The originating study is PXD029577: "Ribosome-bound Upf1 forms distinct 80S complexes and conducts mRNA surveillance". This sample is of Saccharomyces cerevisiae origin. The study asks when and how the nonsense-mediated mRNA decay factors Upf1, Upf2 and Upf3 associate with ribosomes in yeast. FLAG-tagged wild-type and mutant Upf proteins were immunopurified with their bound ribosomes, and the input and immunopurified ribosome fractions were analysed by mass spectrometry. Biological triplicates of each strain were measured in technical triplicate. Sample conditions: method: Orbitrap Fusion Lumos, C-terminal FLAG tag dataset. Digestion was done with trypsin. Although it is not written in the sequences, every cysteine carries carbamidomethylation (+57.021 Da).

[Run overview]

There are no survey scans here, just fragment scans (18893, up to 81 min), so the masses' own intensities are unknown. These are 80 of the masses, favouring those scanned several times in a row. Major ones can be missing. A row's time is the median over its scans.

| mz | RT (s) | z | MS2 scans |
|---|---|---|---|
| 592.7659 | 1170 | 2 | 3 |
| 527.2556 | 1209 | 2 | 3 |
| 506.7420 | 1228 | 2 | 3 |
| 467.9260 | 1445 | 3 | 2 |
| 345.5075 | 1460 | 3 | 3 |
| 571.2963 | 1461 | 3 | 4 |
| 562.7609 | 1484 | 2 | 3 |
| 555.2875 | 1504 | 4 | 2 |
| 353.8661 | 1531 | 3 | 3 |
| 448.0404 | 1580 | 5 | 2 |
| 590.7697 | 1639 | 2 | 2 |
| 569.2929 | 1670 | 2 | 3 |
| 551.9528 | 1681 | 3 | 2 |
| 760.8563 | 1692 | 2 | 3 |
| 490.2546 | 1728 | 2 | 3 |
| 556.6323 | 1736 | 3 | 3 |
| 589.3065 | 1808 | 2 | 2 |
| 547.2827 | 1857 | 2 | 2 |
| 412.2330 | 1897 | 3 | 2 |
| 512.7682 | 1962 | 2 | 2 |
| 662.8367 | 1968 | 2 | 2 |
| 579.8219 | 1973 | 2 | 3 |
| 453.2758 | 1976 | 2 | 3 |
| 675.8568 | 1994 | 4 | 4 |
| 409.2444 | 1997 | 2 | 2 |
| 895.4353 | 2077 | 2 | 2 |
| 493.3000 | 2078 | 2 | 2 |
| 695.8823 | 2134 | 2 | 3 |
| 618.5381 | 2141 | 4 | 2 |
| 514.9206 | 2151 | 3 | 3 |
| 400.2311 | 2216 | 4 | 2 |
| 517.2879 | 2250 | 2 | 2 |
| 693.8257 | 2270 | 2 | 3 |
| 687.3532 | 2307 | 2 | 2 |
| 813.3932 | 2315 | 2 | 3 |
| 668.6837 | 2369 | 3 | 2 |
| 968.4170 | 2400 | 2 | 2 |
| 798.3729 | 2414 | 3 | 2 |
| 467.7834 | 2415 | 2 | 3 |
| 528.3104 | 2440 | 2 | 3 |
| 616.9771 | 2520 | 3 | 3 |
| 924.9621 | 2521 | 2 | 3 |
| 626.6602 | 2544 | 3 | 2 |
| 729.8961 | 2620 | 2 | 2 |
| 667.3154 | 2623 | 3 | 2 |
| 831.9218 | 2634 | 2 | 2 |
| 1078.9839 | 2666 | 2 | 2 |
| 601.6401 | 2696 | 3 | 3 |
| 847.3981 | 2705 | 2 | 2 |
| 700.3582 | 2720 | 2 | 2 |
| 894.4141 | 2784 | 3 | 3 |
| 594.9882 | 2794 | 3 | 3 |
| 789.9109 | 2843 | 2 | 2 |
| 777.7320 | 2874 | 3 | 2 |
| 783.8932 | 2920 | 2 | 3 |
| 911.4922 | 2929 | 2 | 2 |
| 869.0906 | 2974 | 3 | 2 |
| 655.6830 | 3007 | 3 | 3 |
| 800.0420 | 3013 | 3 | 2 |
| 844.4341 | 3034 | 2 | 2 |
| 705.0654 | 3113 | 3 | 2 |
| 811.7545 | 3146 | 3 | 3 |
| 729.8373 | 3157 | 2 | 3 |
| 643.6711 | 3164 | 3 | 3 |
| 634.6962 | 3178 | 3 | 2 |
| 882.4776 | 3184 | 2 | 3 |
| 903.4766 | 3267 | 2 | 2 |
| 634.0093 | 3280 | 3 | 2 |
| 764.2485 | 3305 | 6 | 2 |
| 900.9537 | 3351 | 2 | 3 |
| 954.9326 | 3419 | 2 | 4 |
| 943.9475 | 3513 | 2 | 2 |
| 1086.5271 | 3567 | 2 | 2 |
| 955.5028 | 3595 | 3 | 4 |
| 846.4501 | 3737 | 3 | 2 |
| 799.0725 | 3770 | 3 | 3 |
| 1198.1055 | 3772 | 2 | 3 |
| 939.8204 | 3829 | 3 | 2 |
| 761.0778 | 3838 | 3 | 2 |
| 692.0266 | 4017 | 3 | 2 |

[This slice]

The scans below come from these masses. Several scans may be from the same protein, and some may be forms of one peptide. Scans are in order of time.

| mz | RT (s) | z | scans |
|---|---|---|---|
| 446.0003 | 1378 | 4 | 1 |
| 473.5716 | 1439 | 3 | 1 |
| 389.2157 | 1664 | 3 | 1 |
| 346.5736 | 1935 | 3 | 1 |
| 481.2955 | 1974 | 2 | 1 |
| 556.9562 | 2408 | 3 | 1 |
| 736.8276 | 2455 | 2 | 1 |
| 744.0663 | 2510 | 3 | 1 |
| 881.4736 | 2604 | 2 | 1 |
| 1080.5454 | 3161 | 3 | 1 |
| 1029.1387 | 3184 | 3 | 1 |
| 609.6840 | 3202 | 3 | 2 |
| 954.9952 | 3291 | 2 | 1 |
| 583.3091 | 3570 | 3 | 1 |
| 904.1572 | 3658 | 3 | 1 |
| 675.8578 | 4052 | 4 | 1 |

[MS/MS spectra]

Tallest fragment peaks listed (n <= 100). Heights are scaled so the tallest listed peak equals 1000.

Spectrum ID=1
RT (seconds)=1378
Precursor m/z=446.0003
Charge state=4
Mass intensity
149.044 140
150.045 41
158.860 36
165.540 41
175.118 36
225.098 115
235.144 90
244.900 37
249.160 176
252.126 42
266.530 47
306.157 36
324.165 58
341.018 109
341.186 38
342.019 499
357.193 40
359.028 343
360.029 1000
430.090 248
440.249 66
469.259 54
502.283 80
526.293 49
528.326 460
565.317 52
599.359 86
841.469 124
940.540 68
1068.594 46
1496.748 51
Leading candidate: LYVSHIQVNQAPKQR, confident
Source protein: Large ribosomal subunit protein uL22B (RPL17B, P46990) (or a close relative)
Ions assigned: 175.118 y1, 249.160 a2, 306.157 int(VSH-H2O), 324.165 int(VSH), 440.249 y11 3+, 469.259 y12 3+, 502.283 y13 3+, 526.293 y9-NH3 2+, 528.326 y4, 599.359 y5, 841.469 b7, 940.540 b8, 1068.594 y9

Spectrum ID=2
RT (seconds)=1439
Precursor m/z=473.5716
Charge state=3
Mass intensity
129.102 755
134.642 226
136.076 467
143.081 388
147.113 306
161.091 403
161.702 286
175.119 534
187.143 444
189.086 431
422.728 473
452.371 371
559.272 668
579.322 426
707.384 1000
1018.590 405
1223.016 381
Leading candidate: STLTDGHQYLQR, confident
Source protein: Phosphatase DCR2 (DCR2, Q05924)
Ions assigned: 136.076 imm Y, 161.091 a2, 175.119 y1, 189.086 b2, 422.728 y6 2+, 559.272 y9 2+, 579.322 y4, 707.384 y5

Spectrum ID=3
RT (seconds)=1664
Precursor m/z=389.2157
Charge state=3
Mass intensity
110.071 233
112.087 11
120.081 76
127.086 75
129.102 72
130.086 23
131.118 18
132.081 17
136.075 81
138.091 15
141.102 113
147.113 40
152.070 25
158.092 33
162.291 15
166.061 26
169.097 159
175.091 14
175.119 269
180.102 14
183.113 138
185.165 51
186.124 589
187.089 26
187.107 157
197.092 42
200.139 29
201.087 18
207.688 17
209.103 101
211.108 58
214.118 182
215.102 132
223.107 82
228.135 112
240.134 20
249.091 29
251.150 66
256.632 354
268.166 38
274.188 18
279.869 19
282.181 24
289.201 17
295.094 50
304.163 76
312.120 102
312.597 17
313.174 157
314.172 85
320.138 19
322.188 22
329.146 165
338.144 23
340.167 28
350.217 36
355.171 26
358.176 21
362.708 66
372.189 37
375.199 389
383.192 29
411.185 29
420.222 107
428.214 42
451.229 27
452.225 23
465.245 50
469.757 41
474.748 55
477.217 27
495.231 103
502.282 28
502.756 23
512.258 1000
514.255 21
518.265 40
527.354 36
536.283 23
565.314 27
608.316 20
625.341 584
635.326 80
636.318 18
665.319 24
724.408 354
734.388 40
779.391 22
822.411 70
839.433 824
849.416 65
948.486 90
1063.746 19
Leading candidate: INVDVIHAER, confident
Source protein: ATP-dependent RNA helicase ROK1 (ROK1, P45818)
Ions assigned: 110.071 imm H, 112.087 imm R-NH3, 158.092 y1-NH3, 175.119 y1, 186.124 int(NV-CO), 187.107 int(VD-CO), 200.139 a2, 201.087 int(AE), 209.103 int(HA), 211.108 b2-NH3, 214.118 int(NV), 215.102 int(VD), 228.135 b2, 251.150 int(IH), 256.632 y4 2+, 304.163 y2, 313.174 y5 2+, 314.172 int(VDV), 320.138 int(HAE-H2O), 322.188 int(IHA), 329.146 int(NVD), 338.144 int(HAE), 350.217 int(VIH), 358.176 y3-NH3, 362.708 y6 2+, 375.199 y3, 420.222 y7 2+, 428.214 int(NVDV), 451.229 int(IHAE), 465.245 int(DVIH), 469.757 y8 2+, 495.231 y4-NH3, 512.258 y4, 518.265 y9-NH3 2+, 608.316 y5-NH3, 625.341 y5, 724.408 y6, 822.411 y7-NH3, 839.433 y7

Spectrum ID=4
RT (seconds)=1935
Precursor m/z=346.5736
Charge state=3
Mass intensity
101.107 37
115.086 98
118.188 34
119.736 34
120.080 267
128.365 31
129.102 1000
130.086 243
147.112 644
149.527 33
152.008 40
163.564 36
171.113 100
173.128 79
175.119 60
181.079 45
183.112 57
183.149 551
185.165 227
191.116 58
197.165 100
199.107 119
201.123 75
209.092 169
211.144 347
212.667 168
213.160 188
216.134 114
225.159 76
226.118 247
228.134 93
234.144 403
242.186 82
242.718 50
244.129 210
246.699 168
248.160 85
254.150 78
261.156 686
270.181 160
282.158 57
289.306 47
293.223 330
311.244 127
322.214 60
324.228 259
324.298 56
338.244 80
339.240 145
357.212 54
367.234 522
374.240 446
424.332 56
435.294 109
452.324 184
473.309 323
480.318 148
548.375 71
Leading candidate: LKPILVLNK, confident
Source protein: Ribosome assembly protein 1 (RIA1, P53893)
Ions assigned: 101.107 imm K, 129.102 y1-H2O, 130.086 y1-NH3, 147.112 y1, 225.159 b2-NH3, 242.186 b2, 244.129 y2-NH3, 261.156 y2, 311.244 a3, 322.214 b3-NH3, 324.228 b6-NH3 2+, 339.240 b3, 357.212 y3-NH3, 374.240 y3, 424.332 a4, 435.294 b4-NH3, 452.324 b4, 473.309 y4

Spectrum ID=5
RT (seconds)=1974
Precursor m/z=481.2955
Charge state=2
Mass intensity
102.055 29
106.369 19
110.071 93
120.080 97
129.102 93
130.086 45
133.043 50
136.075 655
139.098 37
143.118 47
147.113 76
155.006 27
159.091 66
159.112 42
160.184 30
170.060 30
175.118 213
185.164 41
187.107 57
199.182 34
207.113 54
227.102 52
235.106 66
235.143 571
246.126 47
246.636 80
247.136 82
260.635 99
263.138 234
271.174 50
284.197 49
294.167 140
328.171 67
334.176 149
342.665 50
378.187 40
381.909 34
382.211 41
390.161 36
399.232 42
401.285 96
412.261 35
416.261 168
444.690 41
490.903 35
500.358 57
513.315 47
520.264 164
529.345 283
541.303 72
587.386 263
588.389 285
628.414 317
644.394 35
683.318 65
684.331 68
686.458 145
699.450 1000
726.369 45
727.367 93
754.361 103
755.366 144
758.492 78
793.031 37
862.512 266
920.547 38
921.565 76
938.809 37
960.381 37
Leading candidate: VYAVILQR, confident
Source protein: Ribosome assembly protein 1 (RIA1, P53893)
Ions assigned: 136.075 imm Y, 175.118 y1, 207.113 int(YA-CO), 235.106 int(YA), 235.143 a2, 263.138 b2, 284.197 int(AVI), 334.176 b3, 399.232 y3-NH3, 416.261 y3, 529.345 y4, 628.414 y5, 699.450 y6, 862.512 y7

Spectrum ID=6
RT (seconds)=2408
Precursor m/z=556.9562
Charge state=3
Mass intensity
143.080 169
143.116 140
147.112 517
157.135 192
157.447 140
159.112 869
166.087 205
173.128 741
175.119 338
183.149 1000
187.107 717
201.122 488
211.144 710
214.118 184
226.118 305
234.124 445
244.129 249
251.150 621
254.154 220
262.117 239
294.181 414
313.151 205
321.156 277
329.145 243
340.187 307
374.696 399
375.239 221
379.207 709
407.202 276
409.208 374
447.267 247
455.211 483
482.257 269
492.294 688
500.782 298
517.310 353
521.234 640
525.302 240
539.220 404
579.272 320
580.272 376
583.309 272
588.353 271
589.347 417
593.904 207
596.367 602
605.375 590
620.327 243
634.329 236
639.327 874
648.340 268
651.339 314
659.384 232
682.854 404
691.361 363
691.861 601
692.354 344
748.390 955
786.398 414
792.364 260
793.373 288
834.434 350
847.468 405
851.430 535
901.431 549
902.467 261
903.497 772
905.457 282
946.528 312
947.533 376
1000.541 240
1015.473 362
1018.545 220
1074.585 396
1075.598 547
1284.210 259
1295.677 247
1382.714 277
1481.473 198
Leading candidate: LHQLLNDSPLEDKF, confident
Source protein: Fructose-2,6-bisphosphatase (FBP26, P32604)
Ions assigned: 166.087 y1, 251.150 b2, 294.181 y2, 340.187 int(PLE), 374.696 y6 2+, 379.207 b3, 409.208 y3, 455.211 int(PLED), 492.294 b4, 521.234 y4-NH3, 583.309 int(PLEDK), 588.353 b5-NH3, 605.375 b5, 651.339 y5, 748.390 y6, 834.434 b7, 1000.541 b9-H2O, 1018.545 b9

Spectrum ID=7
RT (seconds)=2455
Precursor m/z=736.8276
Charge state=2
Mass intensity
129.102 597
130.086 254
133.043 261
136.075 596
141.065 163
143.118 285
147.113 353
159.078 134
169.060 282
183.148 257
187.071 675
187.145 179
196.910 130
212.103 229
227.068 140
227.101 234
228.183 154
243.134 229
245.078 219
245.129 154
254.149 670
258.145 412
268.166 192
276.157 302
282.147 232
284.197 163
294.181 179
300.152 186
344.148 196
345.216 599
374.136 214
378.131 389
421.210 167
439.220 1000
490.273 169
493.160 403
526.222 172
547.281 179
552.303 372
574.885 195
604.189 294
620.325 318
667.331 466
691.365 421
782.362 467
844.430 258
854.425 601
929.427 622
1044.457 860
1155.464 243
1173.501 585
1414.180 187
Leading candidate: EGIEDFDDIYEK, confident
Source protein: General negative regulator of transcription subunit 5 (NOT5, Q12514)
Ions assigned: 129.102 y1-H2O, 130.086 y1-NH3, 136.075 imm Y, 147.113 y1, 159.078 a2, 169.060 b2-H2O, 187.071 b2, 227.068 int(ED-H2O), 243.134 int(IE), 245.078 int(ED), 258.145 y2-H2O, 276.157 y2, 282.147 b3-H2O, 300.152 b3, 344.148 int(DDI), 378.131 int(DFD), 421.210 y3-H2O, 439.220 y3, 493.160 int(DFDD), 526.222 b5-H2O, 552.303 y4, 667.331 y5, 782.362 y6, 929.427 y7, 1044.457 y8, 1173.501 y9

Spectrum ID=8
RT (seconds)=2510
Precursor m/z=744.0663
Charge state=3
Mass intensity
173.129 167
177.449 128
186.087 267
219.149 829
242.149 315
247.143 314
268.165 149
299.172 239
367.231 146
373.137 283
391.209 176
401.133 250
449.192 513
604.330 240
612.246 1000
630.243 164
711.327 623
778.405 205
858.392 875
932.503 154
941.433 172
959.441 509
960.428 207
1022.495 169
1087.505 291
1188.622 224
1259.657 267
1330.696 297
Leading candidate: FVQGLLQNAAANAEAKGLDATK, fairly confident
Source protein: Large ribosomal subunit protein uL22B (RPL17B, P46990) (or a close relative)
Ions assigned: 219.149 a2, 247.143 b2, 299.172 int(QGL), 604.330 y6, 932.503 y9, 1188.622 y12, 1259.657 y13, 1330.696 y14

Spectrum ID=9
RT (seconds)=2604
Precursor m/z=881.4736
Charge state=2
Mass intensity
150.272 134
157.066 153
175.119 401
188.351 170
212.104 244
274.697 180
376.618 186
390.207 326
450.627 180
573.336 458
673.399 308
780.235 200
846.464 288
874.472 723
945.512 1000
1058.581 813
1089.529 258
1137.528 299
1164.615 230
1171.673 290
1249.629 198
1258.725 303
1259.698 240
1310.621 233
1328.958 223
Leading candidate: TSLSDSLLASNGIISQR, confident
Source protein: Ribosome assembly protein 1 (RIA1, P53893)
Ions assigned: 175.119 y1, 390.207 y3, 673.399 y6, 874.472 y8, 945.512 y9, 1058.581 y10, 1089.529 b11, 1171.673 y11, 1258.725 y12

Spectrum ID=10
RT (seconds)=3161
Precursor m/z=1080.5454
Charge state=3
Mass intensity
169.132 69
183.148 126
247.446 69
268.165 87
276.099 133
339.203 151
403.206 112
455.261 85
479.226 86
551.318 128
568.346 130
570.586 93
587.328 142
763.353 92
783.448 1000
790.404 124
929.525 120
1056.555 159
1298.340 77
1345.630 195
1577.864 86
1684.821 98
Leading candidate: LLNNLIENGFTEPTPIQCECIPVALNNR, fairly confident
Source protein: ATP-dependent RNA helicase ROK1 (ROK1, P45818)
Ions assigned: 268.165 int(PVA), 339.203 int(PIQ), 403.206 y3, 455.261 b4, 551.318 b5-NH3, 568.346 b5, 587.328 y5, 783.448 y7, 1056.555 y9, 1345.630 y11

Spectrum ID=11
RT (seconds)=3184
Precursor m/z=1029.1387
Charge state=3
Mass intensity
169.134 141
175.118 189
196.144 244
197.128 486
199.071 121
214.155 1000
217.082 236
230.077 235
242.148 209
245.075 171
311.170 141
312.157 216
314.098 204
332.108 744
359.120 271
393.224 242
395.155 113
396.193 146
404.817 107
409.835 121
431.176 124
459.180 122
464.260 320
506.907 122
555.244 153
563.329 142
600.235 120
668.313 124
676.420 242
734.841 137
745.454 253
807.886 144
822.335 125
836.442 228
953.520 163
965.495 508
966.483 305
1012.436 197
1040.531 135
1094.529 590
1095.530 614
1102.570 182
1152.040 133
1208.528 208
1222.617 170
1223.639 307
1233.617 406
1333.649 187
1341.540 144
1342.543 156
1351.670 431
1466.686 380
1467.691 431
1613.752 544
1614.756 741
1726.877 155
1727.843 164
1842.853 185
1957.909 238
Leading candidate: QISEDVNDEVDDIFDEKEECLVAFAR, confident
Source protein: Ribosome assembly protein 1 (RIA1, P53893)
Ions assigned: 175.118 y1, 199.071 int(SE-H2O), 214.155 a2, 217.082 int(SE), 230.077 int(ND), 242.148 b2, 245.075 int(ED), 311.170 b3-H2O, 312.157 b3-NH3, 314.098 int(SED-H2O), 332.108 int(SED), 359.120 int(NDE), 393.224 y3, 431.176 int(SEDV), 464.260 y4, 555.244 b5-H2O, 563.329 y5, 676.420 y6, 836.442 y7, 965.495 y8, 1012.436 b9-H2O, 1094.529 y9, 1095.530 y9 isotope, 1222.617 y10, 1333.649 y11-H2O, 1341.540 b12-H2O, 1342.543 b12-NH3, 1351.670 y11, 1466.686 y12, 1467.691 y12 isotope, 1613.752 y13, 1614.756 y13 isotope, 1726.877 y14

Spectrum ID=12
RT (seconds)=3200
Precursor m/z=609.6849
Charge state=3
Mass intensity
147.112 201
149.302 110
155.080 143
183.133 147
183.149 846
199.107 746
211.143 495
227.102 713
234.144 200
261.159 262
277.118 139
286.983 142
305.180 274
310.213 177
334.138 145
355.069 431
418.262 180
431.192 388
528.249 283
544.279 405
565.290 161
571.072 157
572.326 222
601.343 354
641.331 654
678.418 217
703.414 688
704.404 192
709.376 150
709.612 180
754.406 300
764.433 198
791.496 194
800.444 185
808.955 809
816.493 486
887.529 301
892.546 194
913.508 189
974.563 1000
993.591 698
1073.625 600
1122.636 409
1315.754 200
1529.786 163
Leading candidate: LPPGFEIVSALSNNLKK, confident
Source protein: Fumarate reductase 1 (FRD1, P32614)
Ions assigned: 147.112 y1, 155.080 int(PG), 183.149 a2, 211.143 b2, 277.118 int(FE), 334.138 int(GFE), 431.192 int(PGFE), 544.279 int(PGFEI), 641.331 b6, 703.414 y6, 754.406 b7, 800.444 y15-NH3 2+, 808.955 y15 2+, 816.493 y7, 887.529 y8, 974.563 y9, 1073.625 y10, 1315.754 y12

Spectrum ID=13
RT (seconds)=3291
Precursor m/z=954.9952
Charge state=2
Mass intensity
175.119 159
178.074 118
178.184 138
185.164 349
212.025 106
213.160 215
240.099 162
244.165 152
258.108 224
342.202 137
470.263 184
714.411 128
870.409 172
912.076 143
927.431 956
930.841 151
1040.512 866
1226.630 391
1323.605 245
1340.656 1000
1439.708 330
Leading candidate: VIEQVNSVIGSFFANER, confident
Source protein: Ribosome assembly protein 1 (RIA1, P53893)
Ions assigned: 175.119 y1, 185.164 a2, 213.160 b2, 240.099 int(EQ-H2O), 258.108 int(EQ), 342.202 b3, 470.263 b4, 870.409 y7, 927.431 y8, 1040.512 y9, 1340.656 y12

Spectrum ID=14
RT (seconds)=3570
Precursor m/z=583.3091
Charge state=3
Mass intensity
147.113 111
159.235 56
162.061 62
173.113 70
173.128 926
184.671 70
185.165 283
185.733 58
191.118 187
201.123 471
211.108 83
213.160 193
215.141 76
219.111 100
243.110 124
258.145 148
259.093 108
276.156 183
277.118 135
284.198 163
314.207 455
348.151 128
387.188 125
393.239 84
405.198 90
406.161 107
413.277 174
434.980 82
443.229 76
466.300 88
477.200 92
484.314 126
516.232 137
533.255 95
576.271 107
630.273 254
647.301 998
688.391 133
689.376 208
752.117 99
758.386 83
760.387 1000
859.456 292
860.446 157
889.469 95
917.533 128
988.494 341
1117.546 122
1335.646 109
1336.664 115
Leading candidate: SLLVAFEEVINQEEK, confident
Source protein: Ribosome assembly protein 1 (RIA1, P53893)
Ions assigned: 147.113 y1, 173.128 a2, 185.165 int(LV-CO), 191.118 int(AF-CO), 201.123 b2, 213.160 int(LV), 219.111 int(AF), 243.110 int(NQ), 258.145 y2-H2O, 259.093 int(EE), 276.156 y2, 277.118 int(FE), 284.198 int(LVA), 314.207 b3, 387.188 y3-H2O, 405.198 y3, 406.161 int(FEE), 413.277 b4, 466.300 b5-H2O, 477.200 int(AFEE), 484.314 b5, 516.232 y4-NH3, 533.255 y4, 630.273 y5-NH3, 647.301 y5, 760.387 y6, 859.456 y7, 889.469 b8, 988.494 y8, 1117.546 y9, 1335.646 y11

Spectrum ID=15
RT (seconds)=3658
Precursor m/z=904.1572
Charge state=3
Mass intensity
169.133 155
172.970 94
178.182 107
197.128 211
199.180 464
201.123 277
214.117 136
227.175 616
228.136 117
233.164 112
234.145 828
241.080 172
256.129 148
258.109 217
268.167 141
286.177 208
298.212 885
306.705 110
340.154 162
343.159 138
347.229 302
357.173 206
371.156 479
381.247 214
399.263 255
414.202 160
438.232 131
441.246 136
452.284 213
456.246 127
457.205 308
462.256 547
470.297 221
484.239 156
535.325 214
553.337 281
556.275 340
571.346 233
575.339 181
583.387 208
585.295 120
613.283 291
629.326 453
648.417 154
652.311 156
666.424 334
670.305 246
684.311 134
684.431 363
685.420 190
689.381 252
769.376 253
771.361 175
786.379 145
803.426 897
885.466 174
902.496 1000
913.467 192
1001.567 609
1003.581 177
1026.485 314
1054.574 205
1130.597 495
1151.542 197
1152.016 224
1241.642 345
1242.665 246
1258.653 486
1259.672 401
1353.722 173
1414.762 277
Leading candidate: LLALTATPASDLEGVQEVVNNLDISK, confident
Source protein: ATP-dependent DNA helicase MPH1 (MPH1, P40562)
Ions assigned: 199.180 a2, 201.123 int(IS), 214.117 int(VN), 227.175 b2, 228.136 int(VQ), 234.145 y2, 256.129 int(PAS), 258.109 int(QE), 268.167 int(ALT-H2O), 286.177 int(ALT), 298.212 b3, 343.159 int(NLD), 347.229 y3, 371.156 int(PASD), 399.263 int(LALT), 414.202 int(EGVQ), 441.246 int(VNNL), 456.246 int(VQEV), 457.205 int(NNLD), 462.256 y4, 484.239 int(PASDL), 575.339 y5, 583.387 b6, 613.283 int(PASDLE), 666.424 b7-H2O, 684.431 b7, 689.381 y6, 803.426 y7, 885.466 y8-NH3, 902.496 y8, 1001.567 y9, 1054.574 b11, 1130.597 y10, 1241.642 y11-NH3, 1242.665 y24 2+, 1258.653 y11, 1353.722 b14, 1414.762 y13

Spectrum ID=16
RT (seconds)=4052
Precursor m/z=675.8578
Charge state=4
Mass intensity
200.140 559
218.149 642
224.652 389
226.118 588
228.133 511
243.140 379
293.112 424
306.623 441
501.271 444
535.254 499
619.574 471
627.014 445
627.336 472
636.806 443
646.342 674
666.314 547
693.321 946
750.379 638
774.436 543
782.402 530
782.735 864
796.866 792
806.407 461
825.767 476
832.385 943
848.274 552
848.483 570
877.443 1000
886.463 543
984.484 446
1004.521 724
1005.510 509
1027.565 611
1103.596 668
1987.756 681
Leading candidate: INKYESSPSHIELVVTEKEEAVAK, fairly confident
Source protein: Large ribosomal subunit protein uL22B (RPL17B, P46990) (or a close relative)
Ions assigned: 200.140 a2, 218.149 y2, 228.133 b2, 627.014 y17 3+, 646.342 y6, 774.436 y7, 782.402 y21 3+, 782.735 y21 3+ isotope, 886.463 y8-NH3, 1004.521 y9, 1103.596 y10
Probably mixed in: GHSHIVQDCTLTADGAYALSASWDK [z=4] - 535.254 y4, 693.321 y6, 806.407 y7, 877.443 y8

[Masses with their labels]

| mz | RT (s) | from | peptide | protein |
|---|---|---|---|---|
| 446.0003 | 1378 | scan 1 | LYVSHIQVNQAPKQR | RPL17B (or a close relative) |
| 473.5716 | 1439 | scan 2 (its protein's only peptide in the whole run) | STLTDGHQYLQR | DCR2 (rests on one peptide) |
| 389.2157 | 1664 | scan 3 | INVDVIHAER | ROK1 |
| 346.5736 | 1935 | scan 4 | LKPILVLNK | RIA1 |
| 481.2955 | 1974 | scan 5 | VYAVILQR | RIA1 |
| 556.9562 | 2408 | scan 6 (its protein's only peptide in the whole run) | LHQLLNDSPLEDKF | FBP26 (rests on one peptide) |
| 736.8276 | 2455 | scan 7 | EGIEDFDDIYEK | NOT5 |
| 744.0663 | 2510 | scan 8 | FVQGLLQNAAANAEAKGLDATK | RPL17B (or a close relative) |
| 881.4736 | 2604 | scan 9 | TSLSDSLLASNGIISQR | RIA1 |
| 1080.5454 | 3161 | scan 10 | LLNNLIENGFTEPTPIQCECIPVALNNR | ROK1 |
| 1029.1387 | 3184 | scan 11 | QISEDVNDEVDDIFDEKEECLVAFAR | RIA1 |
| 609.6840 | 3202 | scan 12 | LPPGFEIVSALSNNLKK | FRD1 |
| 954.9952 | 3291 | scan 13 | VIEQVNSVIGSFFANER | RIA1 |
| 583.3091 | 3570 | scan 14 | SLLVAFEEVINQEEK | RIA1 |
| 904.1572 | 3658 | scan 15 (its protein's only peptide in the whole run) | LLALTATPASDLEGVQEVVNNLDISK | MPH1 (rests on one peptide) |
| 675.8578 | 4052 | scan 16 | INKYESSPSHIELVVTEKEEAVAK | RPL17B (or a close relative) |

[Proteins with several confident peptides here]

- Scans 1, 8 and 16: 3 peptides of Large ribosomal subunit protein uL22B (RPL17B, P46990). These scans cover residues 90-126 and 136-159 of its 184 residues. Each could also come from a close relative.
- Scans 3 and 10: 2 peptides of ATP-dependent RNA helicase ROK1 (ROK1, P45818). These scans cover residues 133-160 and 397-406 of its 564 residues.
- Scans 4, 5, 9, 11, 13 and 14: 6 peptides of Ribosome assembly protein 1 (RIA1, P53893). These scans cover residues 33-49, 149-157, 179-195, 562-587, 834-848 and 990-997 of its 1110 residues.